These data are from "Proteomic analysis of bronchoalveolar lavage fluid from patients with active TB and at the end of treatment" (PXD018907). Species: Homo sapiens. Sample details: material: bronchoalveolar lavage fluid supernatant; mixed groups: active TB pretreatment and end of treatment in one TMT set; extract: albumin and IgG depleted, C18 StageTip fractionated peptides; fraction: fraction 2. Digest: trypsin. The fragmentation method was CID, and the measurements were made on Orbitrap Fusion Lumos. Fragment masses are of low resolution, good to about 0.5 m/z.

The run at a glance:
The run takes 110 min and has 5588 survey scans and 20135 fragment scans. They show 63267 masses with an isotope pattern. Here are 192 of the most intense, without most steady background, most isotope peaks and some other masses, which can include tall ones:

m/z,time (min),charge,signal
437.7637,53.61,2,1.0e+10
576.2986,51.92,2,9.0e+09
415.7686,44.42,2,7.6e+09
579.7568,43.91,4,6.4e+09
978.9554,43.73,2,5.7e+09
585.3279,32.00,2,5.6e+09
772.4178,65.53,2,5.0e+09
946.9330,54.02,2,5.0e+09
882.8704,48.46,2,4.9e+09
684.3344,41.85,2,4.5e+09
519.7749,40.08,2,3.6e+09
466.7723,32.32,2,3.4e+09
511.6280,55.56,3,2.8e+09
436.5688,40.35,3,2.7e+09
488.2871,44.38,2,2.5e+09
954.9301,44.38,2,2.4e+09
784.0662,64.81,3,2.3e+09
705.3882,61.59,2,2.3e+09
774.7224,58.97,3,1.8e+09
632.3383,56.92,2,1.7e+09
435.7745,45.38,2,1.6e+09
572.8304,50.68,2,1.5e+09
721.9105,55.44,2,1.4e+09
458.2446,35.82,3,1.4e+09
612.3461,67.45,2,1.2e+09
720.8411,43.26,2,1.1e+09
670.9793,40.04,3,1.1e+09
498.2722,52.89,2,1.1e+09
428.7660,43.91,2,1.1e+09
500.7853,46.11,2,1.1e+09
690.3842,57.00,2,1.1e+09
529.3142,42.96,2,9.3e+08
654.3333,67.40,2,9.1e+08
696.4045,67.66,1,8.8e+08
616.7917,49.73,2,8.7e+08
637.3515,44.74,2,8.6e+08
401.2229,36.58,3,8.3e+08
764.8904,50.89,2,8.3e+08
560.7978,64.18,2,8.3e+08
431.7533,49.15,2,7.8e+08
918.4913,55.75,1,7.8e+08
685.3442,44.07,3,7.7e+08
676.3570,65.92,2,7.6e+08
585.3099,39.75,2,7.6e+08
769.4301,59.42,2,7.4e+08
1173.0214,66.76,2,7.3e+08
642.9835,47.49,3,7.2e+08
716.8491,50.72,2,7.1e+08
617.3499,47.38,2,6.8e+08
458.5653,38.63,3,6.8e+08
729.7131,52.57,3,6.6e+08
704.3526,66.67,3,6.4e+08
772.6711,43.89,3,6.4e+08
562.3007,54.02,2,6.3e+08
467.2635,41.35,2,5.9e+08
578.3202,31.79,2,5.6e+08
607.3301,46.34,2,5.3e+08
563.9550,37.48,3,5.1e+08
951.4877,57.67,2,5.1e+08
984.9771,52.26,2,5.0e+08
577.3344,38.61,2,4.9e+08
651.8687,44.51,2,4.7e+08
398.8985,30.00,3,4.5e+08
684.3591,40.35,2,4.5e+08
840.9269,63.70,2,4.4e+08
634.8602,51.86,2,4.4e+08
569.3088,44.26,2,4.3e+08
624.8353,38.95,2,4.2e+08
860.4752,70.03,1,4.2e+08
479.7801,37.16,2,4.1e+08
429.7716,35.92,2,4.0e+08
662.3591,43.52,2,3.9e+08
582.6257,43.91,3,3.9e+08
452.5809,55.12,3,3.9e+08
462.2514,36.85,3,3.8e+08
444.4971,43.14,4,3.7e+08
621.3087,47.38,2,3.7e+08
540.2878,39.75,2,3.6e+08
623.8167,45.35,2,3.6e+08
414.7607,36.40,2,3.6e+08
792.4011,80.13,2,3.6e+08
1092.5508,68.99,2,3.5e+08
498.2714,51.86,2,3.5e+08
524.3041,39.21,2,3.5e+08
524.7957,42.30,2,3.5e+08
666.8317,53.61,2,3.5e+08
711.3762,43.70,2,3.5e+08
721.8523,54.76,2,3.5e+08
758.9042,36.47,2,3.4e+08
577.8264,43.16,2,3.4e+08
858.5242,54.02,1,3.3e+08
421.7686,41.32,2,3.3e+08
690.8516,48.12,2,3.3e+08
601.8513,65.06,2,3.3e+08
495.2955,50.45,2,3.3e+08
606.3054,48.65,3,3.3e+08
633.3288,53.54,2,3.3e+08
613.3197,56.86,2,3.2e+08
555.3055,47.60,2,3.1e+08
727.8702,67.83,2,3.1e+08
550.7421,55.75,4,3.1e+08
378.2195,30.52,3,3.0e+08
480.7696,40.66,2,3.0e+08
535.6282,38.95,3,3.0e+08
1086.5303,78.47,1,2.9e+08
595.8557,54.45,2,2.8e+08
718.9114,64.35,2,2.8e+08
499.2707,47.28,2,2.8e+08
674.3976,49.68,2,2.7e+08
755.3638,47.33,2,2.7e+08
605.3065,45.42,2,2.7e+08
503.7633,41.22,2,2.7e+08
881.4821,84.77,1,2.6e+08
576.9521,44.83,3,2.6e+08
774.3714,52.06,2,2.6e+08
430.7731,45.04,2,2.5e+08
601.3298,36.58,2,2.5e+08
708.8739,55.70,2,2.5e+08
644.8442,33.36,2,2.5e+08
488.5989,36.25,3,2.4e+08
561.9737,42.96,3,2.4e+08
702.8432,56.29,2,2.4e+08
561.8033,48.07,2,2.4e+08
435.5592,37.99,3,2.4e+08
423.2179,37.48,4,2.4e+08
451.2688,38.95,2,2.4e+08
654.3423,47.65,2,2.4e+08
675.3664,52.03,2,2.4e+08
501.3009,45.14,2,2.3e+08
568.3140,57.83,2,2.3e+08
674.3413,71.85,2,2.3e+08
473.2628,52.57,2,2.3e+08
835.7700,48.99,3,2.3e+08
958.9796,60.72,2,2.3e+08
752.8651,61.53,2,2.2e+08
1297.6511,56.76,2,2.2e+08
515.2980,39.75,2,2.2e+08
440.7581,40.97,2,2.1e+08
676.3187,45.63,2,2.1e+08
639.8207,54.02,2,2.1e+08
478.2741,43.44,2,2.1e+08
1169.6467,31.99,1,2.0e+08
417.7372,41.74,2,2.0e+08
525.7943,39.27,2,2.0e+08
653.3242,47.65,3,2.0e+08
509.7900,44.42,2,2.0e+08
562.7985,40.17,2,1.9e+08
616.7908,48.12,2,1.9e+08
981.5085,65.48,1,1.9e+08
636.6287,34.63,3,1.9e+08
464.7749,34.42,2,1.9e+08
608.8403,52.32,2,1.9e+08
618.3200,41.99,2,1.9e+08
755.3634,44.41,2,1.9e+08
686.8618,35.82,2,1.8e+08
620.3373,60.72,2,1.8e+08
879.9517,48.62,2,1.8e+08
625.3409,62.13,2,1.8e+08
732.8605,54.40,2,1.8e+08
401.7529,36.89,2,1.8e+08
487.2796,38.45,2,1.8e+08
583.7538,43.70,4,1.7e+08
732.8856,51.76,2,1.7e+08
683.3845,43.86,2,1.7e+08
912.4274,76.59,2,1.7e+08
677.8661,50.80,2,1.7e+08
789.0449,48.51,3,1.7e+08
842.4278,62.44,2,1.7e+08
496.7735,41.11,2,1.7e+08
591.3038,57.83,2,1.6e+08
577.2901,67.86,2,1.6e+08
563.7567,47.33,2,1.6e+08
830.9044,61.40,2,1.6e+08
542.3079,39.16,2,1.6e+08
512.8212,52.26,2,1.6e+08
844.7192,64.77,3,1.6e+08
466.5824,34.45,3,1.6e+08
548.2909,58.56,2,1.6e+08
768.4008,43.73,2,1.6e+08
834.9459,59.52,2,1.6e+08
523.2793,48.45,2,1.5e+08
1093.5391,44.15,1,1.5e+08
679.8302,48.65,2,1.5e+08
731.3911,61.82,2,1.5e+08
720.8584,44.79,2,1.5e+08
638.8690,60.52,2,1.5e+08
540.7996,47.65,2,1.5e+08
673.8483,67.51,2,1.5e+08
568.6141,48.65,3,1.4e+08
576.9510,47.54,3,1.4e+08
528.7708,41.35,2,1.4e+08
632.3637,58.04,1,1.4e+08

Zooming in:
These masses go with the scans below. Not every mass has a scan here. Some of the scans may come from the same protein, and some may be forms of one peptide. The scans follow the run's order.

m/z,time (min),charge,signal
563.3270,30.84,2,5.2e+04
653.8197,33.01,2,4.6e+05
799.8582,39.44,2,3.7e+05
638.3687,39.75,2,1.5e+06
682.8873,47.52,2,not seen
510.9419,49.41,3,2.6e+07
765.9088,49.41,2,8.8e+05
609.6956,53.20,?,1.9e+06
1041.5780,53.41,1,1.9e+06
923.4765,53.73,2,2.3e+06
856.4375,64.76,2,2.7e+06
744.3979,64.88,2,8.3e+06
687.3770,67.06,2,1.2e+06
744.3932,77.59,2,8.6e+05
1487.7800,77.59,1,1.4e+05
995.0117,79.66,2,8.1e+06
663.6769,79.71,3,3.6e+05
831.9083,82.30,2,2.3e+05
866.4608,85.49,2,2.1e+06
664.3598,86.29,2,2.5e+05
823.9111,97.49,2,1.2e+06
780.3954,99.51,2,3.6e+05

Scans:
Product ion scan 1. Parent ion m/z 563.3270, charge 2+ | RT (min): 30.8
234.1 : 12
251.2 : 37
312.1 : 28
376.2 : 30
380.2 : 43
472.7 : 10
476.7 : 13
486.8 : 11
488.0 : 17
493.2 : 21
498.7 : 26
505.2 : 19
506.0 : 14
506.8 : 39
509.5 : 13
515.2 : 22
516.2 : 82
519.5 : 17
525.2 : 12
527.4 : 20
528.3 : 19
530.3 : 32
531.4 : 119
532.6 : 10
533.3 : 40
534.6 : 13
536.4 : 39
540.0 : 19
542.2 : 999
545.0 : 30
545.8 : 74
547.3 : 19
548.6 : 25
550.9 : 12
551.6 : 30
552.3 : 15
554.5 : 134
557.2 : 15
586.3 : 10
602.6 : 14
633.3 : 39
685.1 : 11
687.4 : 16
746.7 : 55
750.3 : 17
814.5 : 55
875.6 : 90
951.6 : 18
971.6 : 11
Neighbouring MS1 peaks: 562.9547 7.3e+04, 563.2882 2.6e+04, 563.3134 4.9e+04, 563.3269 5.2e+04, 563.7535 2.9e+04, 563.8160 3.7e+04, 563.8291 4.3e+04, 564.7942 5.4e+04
Annotation:
y1 +K[+229.1629] 376.2
y3 +QE 633.3
y5 +EL 875.6
y6++ +H 506.8
b2 +LH 251.2
b3 +E 380.2
b4 +L 493.2
p-H2O++ 554.5
Top candidate: LHELQEK[+229.1629] (0.99)

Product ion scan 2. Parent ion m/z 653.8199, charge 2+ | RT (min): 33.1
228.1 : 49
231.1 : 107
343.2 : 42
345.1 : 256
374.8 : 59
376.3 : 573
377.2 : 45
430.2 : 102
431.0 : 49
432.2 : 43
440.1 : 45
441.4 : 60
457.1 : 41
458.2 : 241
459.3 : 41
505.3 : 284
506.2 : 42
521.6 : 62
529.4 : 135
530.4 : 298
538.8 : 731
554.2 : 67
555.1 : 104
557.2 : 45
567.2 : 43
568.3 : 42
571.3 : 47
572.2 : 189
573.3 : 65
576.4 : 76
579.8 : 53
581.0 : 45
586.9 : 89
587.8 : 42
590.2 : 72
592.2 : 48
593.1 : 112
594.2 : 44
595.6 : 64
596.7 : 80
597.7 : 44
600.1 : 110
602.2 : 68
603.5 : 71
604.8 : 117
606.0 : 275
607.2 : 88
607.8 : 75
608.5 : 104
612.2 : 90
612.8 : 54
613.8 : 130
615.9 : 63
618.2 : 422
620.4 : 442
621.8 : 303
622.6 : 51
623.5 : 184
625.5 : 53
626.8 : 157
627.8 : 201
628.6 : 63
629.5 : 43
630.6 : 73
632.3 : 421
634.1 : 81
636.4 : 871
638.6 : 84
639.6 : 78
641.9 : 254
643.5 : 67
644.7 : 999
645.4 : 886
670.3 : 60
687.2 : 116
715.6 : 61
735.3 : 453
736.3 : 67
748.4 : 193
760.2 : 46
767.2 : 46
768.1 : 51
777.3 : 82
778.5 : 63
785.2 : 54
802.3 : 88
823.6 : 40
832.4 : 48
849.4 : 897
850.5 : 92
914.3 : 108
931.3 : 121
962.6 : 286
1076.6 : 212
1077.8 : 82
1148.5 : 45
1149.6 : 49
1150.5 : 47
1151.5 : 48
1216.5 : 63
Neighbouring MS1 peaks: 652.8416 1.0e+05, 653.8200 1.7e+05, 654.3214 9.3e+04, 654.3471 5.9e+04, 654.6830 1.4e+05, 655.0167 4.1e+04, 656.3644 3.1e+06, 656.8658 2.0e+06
Annotation:
y1 +K[+229.1629] 376.3
y2 +E 505.3
y3 +D 620.4
y4 +D 735.3
y5 +N 849.4
y6 +L 962.6
y7 +N 1076.6
y7++ 538.8
b2 +TE 231.1
b3 +N 345.1
b4 +L 458.2
b5 +N 572.2
b6 +D 687.2
b7 +D 802.3
b8 +E 931.3
y5-NH3 832.4
b4-H2O 440.1
b5-H2O 554.2
b6-NH3 670.3
b7-NH3 785.2
b8-NH3 914.3
a4 430.2
p-H2O++ 644.7
y1 iso1 377.2
b4 iso1 459.3
y2 iso1 506.2
b5 iso1 573.3
y4 iso1 736.3
y5 iso1 850.5
y7 iso1 1077.8
Top candidate: TENLNDDEK[+229.1629] (0.99)

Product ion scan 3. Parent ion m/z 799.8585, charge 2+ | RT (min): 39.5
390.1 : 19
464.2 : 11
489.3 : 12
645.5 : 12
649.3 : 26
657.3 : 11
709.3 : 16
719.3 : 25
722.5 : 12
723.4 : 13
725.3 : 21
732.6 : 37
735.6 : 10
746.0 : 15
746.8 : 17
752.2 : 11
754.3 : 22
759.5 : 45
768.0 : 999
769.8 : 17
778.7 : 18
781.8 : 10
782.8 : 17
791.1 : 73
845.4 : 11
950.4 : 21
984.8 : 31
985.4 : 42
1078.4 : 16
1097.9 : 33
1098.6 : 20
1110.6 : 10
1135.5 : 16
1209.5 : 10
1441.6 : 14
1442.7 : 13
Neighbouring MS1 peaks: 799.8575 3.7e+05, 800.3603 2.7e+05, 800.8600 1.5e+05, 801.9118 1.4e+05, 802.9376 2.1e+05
Annotation:
y6 754.3
y8 +PV 950.4
b3 +[+229.1629]-C[+57.0215]VC[+57.0215] 649.3
b5 +PV 845.4
p-H2O++ 791.1
Top candidate: [+229.1629]-C[+57.0215]VC[+57.0215]PVSNAM[+15.9949]C[+57.0215]R (0.90)

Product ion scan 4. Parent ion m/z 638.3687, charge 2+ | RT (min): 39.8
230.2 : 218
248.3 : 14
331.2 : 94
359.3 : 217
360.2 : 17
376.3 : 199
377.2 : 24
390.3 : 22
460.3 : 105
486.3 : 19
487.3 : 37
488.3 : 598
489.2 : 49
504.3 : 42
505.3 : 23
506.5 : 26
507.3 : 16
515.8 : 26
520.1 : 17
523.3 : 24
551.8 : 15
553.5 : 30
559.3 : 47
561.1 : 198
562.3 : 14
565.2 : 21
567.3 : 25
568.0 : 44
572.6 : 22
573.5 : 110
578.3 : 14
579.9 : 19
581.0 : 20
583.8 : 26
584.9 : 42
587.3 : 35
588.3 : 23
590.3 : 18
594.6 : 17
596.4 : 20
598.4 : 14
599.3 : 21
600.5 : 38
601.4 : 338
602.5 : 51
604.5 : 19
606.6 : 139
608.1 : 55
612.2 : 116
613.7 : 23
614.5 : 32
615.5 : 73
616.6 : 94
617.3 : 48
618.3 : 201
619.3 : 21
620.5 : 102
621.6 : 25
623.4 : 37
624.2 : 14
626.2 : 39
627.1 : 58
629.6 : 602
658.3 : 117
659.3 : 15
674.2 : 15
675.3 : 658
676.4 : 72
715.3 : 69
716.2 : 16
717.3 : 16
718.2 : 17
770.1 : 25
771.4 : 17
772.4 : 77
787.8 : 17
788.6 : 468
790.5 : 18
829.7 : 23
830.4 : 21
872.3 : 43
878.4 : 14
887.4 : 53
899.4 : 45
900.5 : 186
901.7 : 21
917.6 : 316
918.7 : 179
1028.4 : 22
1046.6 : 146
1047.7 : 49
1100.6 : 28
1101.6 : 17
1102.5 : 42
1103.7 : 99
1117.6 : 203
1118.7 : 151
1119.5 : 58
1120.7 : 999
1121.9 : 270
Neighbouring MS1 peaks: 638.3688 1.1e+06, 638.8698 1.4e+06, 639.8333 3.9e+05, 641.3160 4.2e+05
Annotation:
y1 +K[+229.1629] 376.3
y2 +Q 504.3
y3 +G 561.1
y4 +G 618.3
y5 +G 675.3
y6 +I 788.6
y7 +E 917.6
b1 +[+229.1629]-E 359.3
b2 +E 488.3
b3 +I 601.4
b4 +G 658.3
b5 +G 715.3
b6 +G 772.4
b7 +Q 900.5
y2-NH3 487.3
a1 331.2
a2 460.3
a3 573.5
p-H2O++ 629.6
b1 iso1 360.2
y1 iso1 377.2
b2 iso1 489.2
b3 iso1 602.5
y4 iso1 619.3
b4 iso1 659.3
y5 iso1 676.4
b5 iso1 716.2
b7 iso1 901.7
y7 iso1 918.7
Top candidate: [+229.1629]-EEIGGGQK[+229.1629] (0.99)

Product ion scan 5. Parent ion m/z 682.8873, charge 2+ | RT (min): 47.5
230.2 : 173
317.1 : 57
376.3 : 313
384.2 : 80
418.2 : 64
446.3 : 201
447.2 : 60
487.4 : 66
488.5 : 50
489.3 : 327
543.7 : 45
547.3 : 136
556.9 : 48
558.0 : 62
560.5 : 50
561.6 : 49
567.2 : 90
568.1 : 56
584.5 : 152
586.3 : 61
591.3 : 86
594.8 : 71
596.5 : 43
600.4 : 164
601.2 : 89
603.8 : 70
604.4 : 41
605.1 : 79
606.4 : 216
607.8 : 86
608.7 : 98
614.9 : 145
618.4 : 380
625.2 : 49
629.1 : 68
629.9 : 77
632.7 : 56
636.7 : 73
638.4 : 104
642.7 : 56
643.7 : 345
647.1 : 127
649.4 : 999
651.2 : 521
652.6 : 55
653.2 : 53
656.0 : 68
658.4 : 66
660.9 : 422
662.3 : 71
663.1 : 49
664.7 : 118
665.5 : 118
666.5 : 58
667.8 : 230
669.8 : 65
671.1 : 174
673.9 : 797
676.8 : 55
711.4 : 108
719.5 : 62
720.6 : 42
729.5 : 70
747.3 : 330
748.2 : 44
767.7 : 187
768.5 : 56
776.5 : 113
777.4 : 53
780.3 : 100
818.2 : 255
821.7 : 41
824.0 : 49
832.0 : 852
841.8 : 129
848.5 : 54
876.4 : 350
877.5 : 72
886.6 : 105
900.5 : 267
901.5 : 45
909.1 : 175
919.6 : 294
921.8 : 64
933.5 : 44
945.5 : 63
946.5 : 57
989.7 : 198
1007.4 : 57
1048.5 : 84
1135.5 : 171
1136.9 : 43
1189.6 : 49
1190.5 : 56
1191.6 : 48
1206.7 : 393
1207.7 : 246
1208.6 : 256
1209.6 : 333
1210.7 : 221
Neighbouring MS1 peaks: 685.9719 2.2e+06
Annotation:
y1 +K[+229.1629] 376.3
y2 +L 489.3
y6 919.6
y7 +E 1048.5
b1 +[+229.1629]-S 317.1
b2 +E 446.3
b3 +T 547.3
b6 +AEE 876.4
b7 +L 989.7
a2 418.2
y3-H2O or b4-H2O 600.4
y3 or b4 618.4
y4 or b5 747.3
p-H2O++ 673.9
b2 iso1 447.2
b6 iso1 877.5
Top candidate: [+229.1629]-SETAEELK[+229.1629] (0.99)

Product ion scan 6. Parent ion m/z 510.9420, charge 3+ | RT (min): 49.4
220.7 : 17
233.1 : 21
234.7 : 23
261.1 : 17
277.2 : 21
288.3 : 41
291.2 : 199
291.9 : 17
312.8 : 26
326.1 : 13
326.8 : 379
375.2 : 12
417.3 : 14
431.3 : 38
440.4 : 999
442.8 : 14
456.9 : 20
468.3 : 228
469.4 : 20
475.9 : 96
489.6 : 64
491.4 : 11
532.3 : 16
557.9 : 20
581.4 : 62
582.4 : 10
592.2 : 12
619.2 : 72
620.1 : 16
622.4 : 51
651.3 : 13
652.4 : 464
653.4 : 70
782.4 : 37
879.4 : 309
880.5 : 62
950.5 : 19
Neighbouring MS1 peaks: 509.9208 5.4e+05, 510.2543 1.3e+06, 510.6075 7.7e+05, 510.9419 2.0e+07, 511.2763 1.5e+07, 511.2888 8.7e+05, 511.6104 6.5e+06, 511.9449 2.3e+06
Annotation:
y2 +LR 288.3
y5 +SDE 619.2
y6 +Y 782.4
y7 +P 879.4
y8 +A 950.5
y8++ 475.9
b2 +[+229.1629]-TH 468.3
b2++ 234.7
b3 +L 581.4
b3++ 291.2
b4 +A 652.4
b4++ 326.8
b6++ +PY 456.9
b8++ +SD 557.9
b9++ +E 622.4
y7-H2O++ 431.3
y7++ or a2 440.4
b2 iso1 469.4
b3 iso1 582.4
y5 iso1 620.1
b4 iso1 653.4
y7 iso1 880.5
Top candidate: [+229.1629]-THLAPYSDELR (0.99)

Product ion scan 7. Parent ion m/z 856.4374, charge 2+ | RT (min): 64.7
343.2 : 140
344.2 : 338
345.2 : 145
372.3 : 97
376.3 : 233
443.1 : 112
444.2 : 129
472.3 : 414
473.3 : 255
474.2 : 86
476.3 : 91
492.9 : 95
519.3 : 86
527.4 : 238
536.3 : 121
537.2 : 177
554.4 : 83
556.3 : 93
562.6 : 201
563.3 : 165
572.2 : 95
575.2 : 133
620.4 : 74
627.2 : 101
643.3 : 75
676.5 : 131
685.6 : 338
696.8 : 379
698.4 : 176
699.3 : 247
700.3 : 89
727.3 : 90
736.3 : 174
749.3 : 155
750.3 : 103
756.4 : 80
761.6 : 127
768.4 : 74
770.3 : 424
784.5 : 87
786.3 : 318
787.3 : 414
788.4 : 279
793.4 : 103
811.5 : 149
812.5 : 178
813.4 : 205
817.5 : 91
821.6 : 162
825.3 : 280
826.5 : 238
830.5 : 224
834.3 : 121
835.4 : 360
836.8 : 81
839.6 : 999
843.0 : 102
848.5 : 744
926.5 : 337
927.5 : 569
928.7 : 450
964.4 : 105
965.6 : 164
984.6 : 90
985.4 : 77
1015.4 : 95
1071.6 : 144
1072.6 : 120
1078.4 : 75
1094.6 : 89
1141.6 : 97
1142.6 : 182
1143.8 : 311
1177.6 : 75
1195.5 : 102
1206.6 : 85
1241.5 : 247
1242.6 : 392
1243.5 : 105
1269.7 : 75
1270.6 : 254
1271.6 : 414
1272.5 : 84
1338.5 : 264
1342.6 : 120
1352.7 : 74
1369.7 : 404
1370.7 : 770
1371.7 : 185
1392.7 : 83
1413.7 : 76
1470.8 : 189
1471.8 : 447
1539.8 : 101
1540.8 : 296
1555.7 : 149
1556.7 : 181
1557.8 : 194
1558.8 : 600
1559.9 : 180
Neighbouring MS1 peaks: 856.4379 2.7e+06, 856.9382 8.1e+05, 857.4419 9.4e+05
Annotation:
y3 +TSH 344.2
y4 +V 443.1
y8 786.3
y11 +ELD 1143.8
y13 +EP 1369.7
y13++ 685.6
b1 +[+229.1629]-I 343.2
b2 +E 472.3
b4 +PE 698.4
b5 +L 811.5
b6 +D 926.5
b9 +GSA 1141.6
b10 +Q 1269.7
b13 +VTS 1556.7
y5-NH3 554.4
y8-H2O 768.4
y13-NH3 1352.7
b5-H2O 793.4
b7-H2O 965.6
b13-NH3 1539.8
a2 444.2
b13 iso1 1557.8
Top candidate: [+229.1629]-IEPELDGSAQVTSH (0.99)

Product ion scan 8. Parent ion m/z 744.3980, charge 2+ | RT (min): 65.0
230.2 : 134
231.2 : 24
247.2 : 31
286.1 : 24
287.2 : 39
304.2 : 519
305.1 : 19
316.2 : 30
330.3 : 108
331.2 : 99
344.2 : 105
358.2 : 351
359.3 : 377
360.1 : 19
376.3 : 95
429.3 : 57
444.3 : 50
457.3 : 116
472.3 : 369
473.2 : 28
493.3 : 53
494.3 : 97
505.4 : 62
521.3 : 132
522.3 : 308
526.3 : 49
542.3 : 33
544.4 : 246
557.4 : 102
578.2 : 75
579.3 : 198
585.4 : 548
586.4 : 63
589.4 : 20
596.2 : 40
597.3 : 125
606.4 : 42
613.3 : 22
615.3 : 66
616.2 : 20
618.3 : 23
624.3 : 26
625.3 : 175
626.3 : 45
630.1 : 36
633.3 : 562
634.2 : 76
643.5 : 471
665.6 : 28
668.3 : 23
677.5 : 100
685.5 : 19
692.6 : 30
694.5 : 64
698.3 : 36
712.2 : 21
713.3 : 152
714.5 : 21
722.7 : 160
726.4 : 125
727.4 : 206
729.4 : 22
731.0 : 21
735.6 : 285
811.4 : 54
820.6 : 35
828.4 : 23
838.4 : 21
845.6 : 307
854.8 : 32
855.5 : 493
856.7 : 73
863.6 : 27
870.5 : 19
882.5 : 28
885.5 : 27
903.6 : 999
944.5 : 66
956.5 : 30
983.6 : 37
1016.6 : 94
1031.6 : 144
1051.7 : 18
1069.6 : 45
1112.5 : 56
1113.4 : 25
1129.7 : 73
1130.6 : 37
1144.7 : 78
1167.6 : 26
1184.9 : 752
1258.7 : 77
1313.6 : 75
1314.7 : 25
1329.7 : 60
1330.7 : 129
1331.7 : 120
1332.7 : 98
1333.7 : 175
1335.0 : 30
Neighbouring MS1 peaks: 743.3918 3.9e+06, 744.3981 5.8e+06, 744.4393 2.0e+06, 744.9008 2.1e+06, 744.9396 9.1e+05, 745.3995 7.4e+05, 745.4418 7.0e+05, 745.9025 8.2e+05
Annotation:
y2 +ER 304.2
y5 +TID 633.3
y7 +PD 845.6
y8 +V 944.5
y9 +S 1031.6
y10 +L 1144.7
b1 +[+229.1629]-N 344.2
b2 +L 457.3
b3 +S 544.4
b4 +V 643.5
b6 +PD 855.5
b7 +T 956.5
b8 +I 1069.6
b10 +DE 1313.6
y2-H2O 286.1
y2-NH3 287.2
y5-H2O 615.3
y7-NH3 828.4
b3-H2O 526.3
b4-H2O 625.3
b8-H2O 1051.7
b9-NH3 1167.6
a1 316.2
a2 429.3
p-H2O++ 735.6
y5-H2O iso1 616.2
y5 iso1 634.2
b6 iso1 856.7
b10 iso1 1314.7
Top candidate: [+229.1629]-NLSVPDTIDER (0.99)

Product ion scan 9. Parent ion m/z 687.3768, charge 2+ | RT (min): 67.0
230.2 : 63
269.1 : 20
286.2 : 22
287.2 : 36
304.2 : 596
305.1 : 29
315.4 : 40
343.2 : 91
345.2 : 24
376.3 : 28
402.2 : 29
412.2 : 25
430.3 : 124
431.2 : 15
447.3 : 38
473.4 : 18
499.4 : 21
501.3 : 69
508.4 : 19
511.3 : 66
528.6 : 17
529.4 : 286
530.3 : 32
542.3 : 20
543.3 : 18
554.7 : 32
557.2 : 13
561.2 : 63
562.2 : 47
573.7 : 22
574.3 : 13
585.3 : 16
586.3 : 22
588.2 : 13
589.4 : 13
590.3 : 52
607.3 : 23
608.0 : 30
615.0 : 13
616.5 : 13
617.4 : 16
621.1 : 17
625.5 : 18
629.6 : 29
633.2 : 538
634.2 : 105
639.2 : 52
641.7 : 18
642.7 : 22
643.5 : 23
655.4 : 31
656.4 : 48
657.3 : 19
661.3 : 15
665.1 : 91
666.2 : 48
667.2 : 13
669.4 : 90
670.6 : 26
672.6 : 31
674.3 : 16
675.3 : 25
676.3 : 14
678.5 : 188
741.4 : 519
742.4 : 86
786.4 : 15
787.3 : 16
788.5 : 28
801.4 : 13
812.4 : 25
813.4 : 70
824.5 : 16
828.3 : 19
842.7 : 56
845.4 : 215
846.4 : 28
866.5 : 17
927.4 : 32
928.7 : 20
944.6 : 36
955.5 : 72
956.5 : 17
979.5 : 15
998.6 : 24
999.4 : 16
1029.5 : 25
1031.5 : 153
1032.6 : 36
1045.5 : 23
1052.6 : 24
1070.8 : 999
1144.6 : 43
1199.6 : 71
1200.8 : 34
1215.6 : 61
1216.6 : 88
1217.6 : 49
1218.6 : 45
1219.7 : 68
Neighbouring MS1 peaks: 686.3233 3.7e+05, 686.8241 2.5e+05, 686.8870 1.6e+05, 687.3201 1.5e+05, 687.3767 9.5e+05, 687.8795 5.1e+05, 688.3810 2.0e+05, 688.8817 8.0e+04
Against scan 8, this peptide measures about 114.04 Da lighter. Recurring here: that scan's y2, y5, y7, y8 and y9. Moved by the same mass: scan 8's b2 to 343.2 (b1 here), b3 to 430.3 (b2 here), b4 to 529.4 (b3 here), b6 to 741.4 (b5 here), b8 to 955.5 (b7 here).
Annotation:
y2 +ER 304.2
y5 +TID 633.2
y7 +PD 845.4
y8 +V 944.6
y9 +S 1031.5
b1 +[+229.1629]-L 343.2
b2 +S 430.3
b3 +V 529.4
b5 +PD 741.4
b7 +TI 955.5
b9 +DE 1199.6
y2-H2O 286.2
y2-NH3 287.2
y8-NH3 927.4
b2-H2O 412.2
b3-H2O 511.3
b8-H2O 1052.6
a3 501.3
p-H2O++ 678.5
b2 iso1 431.2
b3 iso1 530.3
y5 iso1 634.2
b5 iso1 742.4
y7 iso1 846.4
b7 iso1 956.5
y9 iso1 1032.6
Top candidate: [+229.1629]-LSVPDTIDER (0.99)

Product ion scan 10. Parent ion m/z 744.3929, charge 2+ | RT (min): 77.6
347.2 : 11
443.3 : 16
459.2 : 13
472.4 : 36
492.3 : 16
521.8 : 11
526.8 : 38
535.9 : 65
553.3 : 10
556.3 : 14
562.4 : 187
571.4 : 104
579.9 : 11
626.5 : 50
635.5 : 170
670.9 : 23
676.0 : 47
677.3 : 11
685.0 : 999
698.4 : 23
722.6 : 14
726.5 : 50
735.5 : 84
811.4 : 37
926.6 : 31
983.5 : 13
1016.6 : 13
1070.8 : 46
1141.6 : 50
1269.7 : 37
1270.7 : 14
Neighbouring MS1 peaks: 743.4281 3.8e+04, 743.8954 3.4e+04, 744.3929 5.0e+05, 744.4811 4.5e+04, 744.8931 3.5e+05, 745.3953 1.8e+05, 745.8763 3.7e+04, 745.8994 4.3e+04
Relative to scan 7, this peptide measures about 224.09 Da lighter. The peaks in common include that scan's b2, b4, b5, b6, b9 and b10. Moved by the same mass: scan 7's y8 to 562.4 (y6 here).
Annotation:
y3 +QVT 347.2
y6 +GSA 562.4
b2 +[+229.1629]-IE 472.4
b4 +PE 698.4
b5 +L 811.4
b6 +D 926.6
b7 +G 983.5
b8 +S 1070.8
b9 +A 1141.6
b10 +Q 1269.7
p-H2O++ 735.5
b10 iso1 1270.7
Top candidate: [+229.1629]-IEPELDGSAQVT (0.99)

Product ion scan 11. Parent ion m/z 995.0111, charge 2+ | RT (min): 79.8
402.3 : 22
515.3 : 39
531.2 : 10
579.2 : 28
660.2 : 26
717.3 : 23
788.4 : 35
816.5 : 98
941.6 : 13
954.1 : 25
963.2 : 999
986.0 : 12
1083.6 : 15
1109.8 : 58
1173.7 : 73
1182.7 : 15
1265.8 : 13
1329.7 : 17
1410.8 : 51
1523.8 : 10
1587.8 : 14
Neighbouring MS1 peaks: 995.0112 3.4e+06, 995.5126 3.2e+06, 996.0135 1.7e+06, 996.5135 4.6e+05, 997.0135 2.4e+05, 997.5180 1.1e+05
Annotation:
y5 579.2
y11 1173.7
b2 +[+229.1629]-GD 402.3
b3 +E 531.2
b4 +E 660.2
b5 +G 717.3
b6 +V 816.5
b9 +PAV 1083.6
b10 +V 1182.7
b12 +ID 1410.8
a6 788.4
Top candidate: [+229.1629]-GDEEGVPAVVIDM[+15.9949]SGLR (0.99)

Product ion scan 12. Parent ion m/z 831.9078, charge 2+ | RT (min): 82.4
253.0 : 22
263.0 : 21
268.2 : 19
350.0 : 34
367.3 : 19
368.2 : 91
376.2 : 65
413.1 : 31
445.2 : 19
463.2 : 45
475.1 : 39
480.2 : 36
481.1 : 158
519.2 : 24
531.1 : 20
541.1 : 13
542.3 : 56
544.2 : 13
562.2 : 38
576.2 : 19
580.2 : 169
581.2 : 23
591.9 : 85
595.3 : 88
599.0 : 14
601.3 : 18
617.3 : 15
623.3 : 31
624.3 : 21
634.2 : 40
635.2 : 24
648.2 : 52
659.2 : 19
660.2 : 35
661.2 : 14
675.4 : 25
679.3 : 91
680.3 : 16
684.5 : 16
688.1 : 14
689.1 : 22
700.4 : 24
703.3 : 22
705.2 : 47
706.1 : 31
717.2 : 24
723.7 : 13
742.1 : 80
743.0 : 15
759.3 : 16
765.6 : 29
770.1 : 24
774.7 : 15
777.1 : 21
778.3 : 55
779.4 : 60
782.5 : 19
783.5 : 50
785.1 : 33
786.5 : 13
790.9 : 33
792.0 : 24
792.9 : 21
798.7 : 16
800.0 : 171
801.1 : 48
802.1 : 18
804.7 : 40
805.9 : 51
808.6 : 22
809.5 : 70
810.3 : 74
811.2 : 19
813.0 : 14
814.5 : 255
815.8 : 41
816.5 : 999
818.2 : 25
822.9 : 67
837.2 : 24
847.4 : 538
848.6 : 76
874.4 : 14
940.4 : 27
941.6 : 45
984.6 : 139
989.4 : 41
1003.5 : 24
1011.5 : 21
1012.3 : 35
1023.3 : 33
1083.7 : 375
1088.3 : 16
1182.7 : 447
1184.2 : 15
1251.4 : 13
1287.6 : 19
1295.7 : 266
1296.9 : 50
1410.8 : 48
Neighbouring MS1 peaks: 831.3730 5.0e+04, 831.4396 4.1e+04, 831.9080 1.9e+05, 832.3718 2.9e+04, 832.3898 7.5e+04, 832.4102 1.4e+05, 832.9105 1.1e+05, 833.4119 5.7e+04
Relative to scan 11, this peptide measures about 326.21 Da lighter. Recurring here: that scan's b4, b6, b9, b10 and b12. Moved by the same mass: scan 11's y5 to 253.0 (y2 here), y11 to 847.4 (y8 here).
Annotation:
y2 +M[+15.9949]S 253.0
y3 +D 368.2
y4 +I 481.1
y5 +V 580.2
y6 +V 679.3
y8 +PA 847.4
y10 +GV 1003.5
b4 660.2
b6 +GV 816.5
b8 +PA 984.6
b9 +V 1083.7
b10 +V 1182.7
b11 +I 1295.7
b12 +D 1410.8
y3-H2O 350.0
y4-H2O 463.2
y5-H2O 562.2
y5 iso1 581.2
b4 iso1 661.2
y6 iso1 680.3
y8 iso1 848.6
b11 iso1 1296.9
Top candidate: [+229.1629]-GDEEGVPAVVIDM[+15.9949]S (0.99)

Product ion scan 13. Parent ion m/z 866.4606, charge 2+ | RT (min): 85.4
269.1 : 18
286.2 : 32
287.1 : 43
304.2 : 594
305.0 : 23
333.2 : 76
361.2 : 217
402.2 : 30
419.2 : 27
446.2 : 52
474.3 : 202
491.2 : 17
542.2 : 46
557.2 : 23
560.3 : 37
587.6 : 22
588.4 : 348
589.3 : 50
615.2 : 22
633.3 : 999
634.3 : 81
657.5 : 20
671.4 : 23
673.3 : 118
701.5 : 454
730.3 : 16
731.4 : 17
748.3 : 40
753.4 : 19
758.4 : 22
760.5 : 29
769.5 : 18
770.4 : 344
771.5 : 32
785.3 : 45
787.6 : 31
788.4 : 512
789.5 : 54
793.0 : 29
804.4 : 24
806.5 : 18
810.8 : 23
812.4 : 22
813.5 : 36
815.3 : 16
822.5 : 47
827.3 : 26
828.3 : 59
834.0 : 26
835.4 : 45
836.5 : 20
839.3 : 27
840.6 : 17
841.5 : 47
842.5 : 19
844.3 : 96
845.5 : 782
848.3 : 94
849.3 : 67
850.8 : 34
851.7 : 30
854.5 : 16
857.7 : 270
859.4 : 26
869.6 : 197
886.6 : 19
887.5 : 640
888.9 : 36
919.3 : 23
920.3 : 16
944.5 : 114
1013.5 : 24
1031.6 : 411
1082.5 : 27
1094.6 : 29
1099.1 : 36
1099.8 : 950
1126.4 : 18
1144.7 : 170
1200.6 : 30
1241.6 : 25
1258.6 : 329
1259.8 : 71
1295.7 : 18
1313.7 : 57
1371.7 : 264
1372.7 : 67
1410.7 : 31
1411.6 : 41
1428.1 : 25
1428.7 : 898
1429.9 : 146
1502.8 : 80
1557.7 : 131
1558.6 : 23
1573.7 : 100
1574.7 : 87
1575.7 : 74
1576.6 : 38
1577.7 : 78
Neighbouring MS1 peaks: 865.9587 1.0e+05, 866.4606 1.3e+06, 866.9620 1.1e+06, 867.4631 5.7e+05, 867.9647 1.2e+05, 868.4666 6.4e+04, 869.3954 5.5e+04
Against scan 8, this peptide measures about 244.13 Da heavier. Recurring here: scan 8's y2, y5, y7, y8, y9 and y10. Shifted by that mass: scan 8's b1 to 588.4 (b3 here), b2 to 701.5 (b4 here), b3 to 788.4 (b5 here), b4 to 887.5 (b6 here), b6 to 1099.8 (b8 here).
Annotation:
y2 +ER 304.2
y3 +D 419.2
y5 +TI 633.3
y6 +D 748.3
y7 +P 845.5
y8 +V 944.5
y9 +S 1031.6
y10 +L 1144.7
y11 +N 1258.6
y12 +I 1371.7
b1 +[+229.1629]-M 361.2
b2 +I 474.3
b3 +N 588.4
b4 +L 701.5
b5 +S 788.4
b6 +V 887.5
b8 +PD 1099.8
b9 +T 1200.6
b10 +I 1313.7
b11 +D 1428.7
b12 +E 1557.7
y2-H2O 286.2
y2-NH3 287.1
y3-NH3 402.2
y6-H2O 730.3
y7-NH3 828.3
y9-H2O 1013.5
y11-NH3 1241.6
b5-H2O 770.4
b6-H2O 869.6
b8-NH3 1082.5
b10-H2O 1295.7
b11-H2O 1410.7
a1 333.2
a2 446.2
a3 560.3
a4 673.3
a5 760.5
p-H2O++ 857.7
b3 iso1 589.3
y5 iso1 634.3
b5 iso1 789.5
y11 iso1 1259.8
y12 iso1 1372.7
b11 iso1 1429.9
b12 iso1 1558.6
Top candidate: [+229.1629]-MINLSVPDTIDER (0.99)

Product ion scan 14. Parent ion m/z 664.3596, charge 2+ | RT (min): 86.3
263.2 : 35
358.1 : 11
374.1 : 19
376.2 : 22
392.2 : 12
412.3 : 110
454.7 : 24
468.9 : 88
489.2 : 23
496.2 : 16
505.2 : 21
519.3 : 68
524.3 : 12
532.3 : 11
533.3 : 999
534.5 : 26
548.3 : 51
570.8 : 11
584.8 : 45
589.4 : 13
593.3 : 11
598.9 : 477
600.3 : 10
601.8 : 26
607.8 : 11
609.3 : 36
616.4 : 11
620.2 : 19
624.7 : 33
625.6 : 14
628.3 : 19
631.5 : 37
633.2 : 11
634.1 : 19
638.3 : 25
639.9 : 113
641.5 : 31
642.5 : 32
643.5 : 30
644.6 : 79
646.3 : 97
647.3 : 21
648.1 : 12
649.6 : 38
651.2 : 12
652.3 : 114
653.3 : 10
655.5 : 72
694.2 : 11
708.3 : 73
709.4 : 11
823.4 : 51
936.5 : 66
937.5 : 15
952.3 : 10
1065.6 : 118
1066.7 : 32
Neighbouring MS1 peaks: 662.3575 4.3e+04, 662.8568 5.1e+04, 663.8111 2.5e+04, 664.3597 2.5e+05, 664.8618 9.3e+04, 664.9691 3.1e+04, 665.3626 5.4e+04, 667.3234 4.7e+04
Annotation:
y2 +ML 263.2
y3 +E 392.2
y4 +L 505.2
b3 +[+229.1629]-EHI 609.3
b4 +V 708.3
b5 +D 823.4
b5++ 412.3
b6 +L 936.5
b6++ 468.9
b7 +E 1065.6
b7++ 533.3
b8++ +M 598.9
p-H2O++ 655.5
b4 iso1 709.4
b6 iso1 937.5
b7 iso1 1066.7
Top candidate: [+229.1629]-EHIVDLEML (0.99)

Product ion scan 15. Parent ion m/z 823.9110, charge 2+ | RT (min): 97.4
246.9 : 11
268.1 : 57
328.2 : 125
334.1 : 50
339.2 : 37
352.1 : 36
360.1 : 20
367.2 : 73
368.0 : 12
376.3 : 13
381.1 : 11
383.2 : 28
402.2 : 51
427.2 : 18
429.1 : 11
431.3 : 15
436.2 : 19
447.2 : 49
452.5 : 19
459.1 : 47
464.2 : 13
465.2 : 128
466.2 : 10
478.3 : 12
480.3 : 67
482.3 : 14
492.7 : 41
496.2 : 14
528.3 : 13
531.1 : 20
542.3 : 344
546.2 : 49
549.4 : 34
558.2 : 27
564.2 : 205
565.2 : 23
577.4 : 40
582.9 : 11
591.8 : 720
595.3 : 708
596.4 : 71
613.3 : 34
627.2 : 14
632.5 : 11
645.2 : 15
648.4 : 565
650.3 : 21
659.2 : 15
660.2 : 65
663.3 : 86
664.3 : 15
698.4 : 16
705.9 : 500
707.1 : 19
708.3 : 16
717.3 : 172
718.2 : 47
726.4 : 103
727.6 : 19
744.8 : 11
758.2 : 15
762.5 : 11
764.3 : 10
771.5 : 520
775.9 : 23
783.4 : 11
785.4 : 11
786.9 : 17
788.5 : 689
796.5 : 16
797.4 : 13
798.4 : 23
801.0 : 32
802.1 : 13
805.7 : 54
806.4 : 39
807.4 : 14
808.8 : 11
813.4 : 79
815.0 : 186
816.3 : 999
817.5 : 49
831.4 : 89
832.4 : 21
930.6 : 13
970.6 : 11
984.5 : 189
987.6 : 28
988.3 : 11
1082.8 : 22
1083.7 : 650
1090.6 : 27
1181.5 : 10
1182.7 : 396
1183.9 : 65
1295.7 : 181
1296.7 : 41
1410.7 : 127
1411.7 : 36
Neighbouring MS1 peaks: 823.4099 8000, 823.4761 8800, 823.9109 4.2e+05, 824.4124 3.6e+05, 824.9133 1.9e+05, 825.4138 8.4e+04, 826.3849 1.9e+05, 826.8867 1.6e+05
Relative to scan 12, the neutral mass is about 15.99 Da lighter. Recurring here: that scan's b4, b6, b8, b9, b10, b11 and b12. Moved by the same mass: scan 12's y3 to 352.1, y4 to 465.2, y5 to 564.2, y6 to 663.3, y8 to 831.4.
Annotation:
y3 +DMS 352.1
y4 +I 465.2
y5 +V 564.2
y6 +V 663.3
y8 +PA 831.4
y10 +GV 987.6
b2 +[+229.1629]-GD 402.2
b3 +E 531.1
b4 +E 660.2
b5 +G 717.3
b6 +V 816.3
b8 +PA 984.5
b9 +V 1083.7
b10 +V 1182.7
b11 +I 1295.7
b12 +D 1410.7
y3-H2O 334.1
y4-H2O 447.2
y5-H2O 546.2
y8-H2O 813.4
b6-H2O 798.4
p-H2O++ 815.0
y4 iso1 466.2
y5 iso1 565.2
y6 iso1 664.3
b5 iso1 718.2
b6 iso1 817.5
y8 iso1 832.4
b11 iso1 1296.7
b12 iso1 1411.7
Top candidate: [+229.1629]-GDEEGVPAVVIDMS (0.99)

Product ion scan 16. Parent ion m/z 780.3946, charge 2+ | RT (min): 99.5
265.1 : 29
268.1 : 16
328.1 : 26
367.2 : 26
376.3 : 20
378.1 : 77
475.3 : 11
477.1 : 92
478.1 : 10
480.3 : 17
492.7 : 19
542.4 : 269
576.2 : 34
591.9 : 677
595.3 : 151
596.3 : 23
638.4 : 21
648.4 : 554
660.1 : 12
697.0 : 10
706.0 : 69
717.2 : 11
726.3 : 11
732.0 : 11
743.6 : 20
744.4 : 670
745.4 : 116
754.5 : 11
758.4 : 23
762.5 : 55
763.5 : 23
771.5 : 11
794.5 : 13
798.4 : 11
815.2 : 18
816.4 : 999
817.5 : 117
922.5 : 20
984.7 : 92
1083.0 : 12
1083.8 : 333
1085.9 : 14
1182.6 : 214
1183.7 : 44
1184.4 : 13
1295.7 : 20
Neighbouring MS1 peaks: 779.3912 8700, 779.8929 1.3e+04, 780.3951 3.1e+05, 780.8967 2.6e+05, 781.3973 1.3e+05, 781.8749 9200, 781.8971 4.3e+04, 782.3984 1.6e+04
Against scan 15, this peptide measures about 87.03 Da lighter. Recurring here: that scan's b6, b8, b9, b10 and b11. Shifted by that mass: that scan's y3 to 265.1 (y2 here), y4 to 378.1 (y3 here), y5 to 477.1 (y4 here), y6 to 576.2 (y5 here), y8 to 744.4 (y7 here).
Annotation:
y2 +DM 265.1
y3 +I 378.1
y4 +V 477.1
y5 +V 576.2
y7 +PA 744.4
b6 816.4
b8 +PA 984.7
b9 +V 1083.8
b10 +V 1182.6
b11 +I 1295.7
y4 iso1 478.1
y7 iso1 745.4
b6 iso1 817.5
b10 iso1 1183.7
Top candidate: [+229.1629]-GDEEGVPAVVIDM (0.99)

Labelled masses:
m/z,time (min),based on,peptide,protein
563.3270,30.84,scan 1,LHELQEK[+229.1629],APOA1
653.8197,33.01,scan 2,TENLNDDEK[+229.1629],LCP1
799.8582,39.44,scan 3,[+229.1629]-C[+57.0215]VC[+57.0215]PVSNAM[+15.9949]C[+57.0215]R,EFEMP1
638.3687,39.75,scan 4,[+229.1629]-EEIGGGQK[+229.1629],LCP1
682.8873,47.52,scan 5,[+229.1629]-SETAEELK[+229.1629],APOL1
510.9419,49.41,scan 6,[+229.1629]-THLAPYSDELR,APOA1
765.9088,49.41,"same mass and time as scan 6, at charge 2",[+229.1629]-THLAPYSDELR,APOA1
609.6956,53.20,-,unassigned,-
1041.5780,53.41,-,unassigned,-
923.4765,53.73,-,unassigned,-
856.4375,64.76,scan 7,[+229.1629]-IEPELDGSAQVTSH,GPI
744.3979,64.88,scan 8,[+229.1629]-NLSVPDTIDER,LCP1 (or a close relative)
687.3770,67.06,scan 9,[+229.1629]-LSVPDTIDER,LCP1 (or a close relative)
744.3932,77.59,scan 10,[+229.1629]-IEPELDGSAQVT,GPI
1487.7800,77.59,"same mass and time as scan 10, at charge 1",[+229.1629]-IEPELDGSAQVT,GPI
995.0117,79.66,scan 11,[+229.1629]-GDEEGVPAVVIDM[+15.9949]SGLR,LCP1
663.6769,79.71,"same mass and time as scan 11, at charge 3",[+229.1629]-GDEEGVPAVVIDM[+15.9949]SGLR,LCP1
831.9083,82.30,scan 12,[+229.1629]-GDEEGVPAVVIDM[+15.9949]S,LCP1
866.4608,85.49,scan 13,[+229.1629]-MINLSVPDTIDER,LCP1 (or a close relative)
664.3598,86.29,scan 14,[+229.1629]-EHIVDLEML,EFEMP1
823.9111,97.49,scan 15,[+229.1629]-GDEEGVPAVVIDMS,LCP1
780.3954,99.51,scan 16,[+229.1629]-GDEEGVPAVVIDM,LCP1

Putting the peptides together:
- Scans 1 and 6: 2 peptides of Apolipoprotein A-I (APOA1, P02647). These scans cover residues 158-164 and 185-195 of its 267 residues.
- Scans 2, 4, 8, 9, 11, 12, 13, 15 and 16: 8 peptides of Plastin-2 (LCP1, P13796). These scans cover residues 166-178, 310-326, 508-515 and 571-579 of its 627 residues. 3 of the peptides could also come from a close relative.
- Scans 3 and 14: 2 peptides of EGF-containing fibulin-like extracellular matrix protein 1 (EFEMP1, Q12805). These scans cover residues 377-387 and 460-468 of its 493 residues.
- Scans 7 and 10: 2 peptides of Glucose-6-phosphate isomerase (GPI, P06744). These scans cover residues 525-538 of its 558 residues.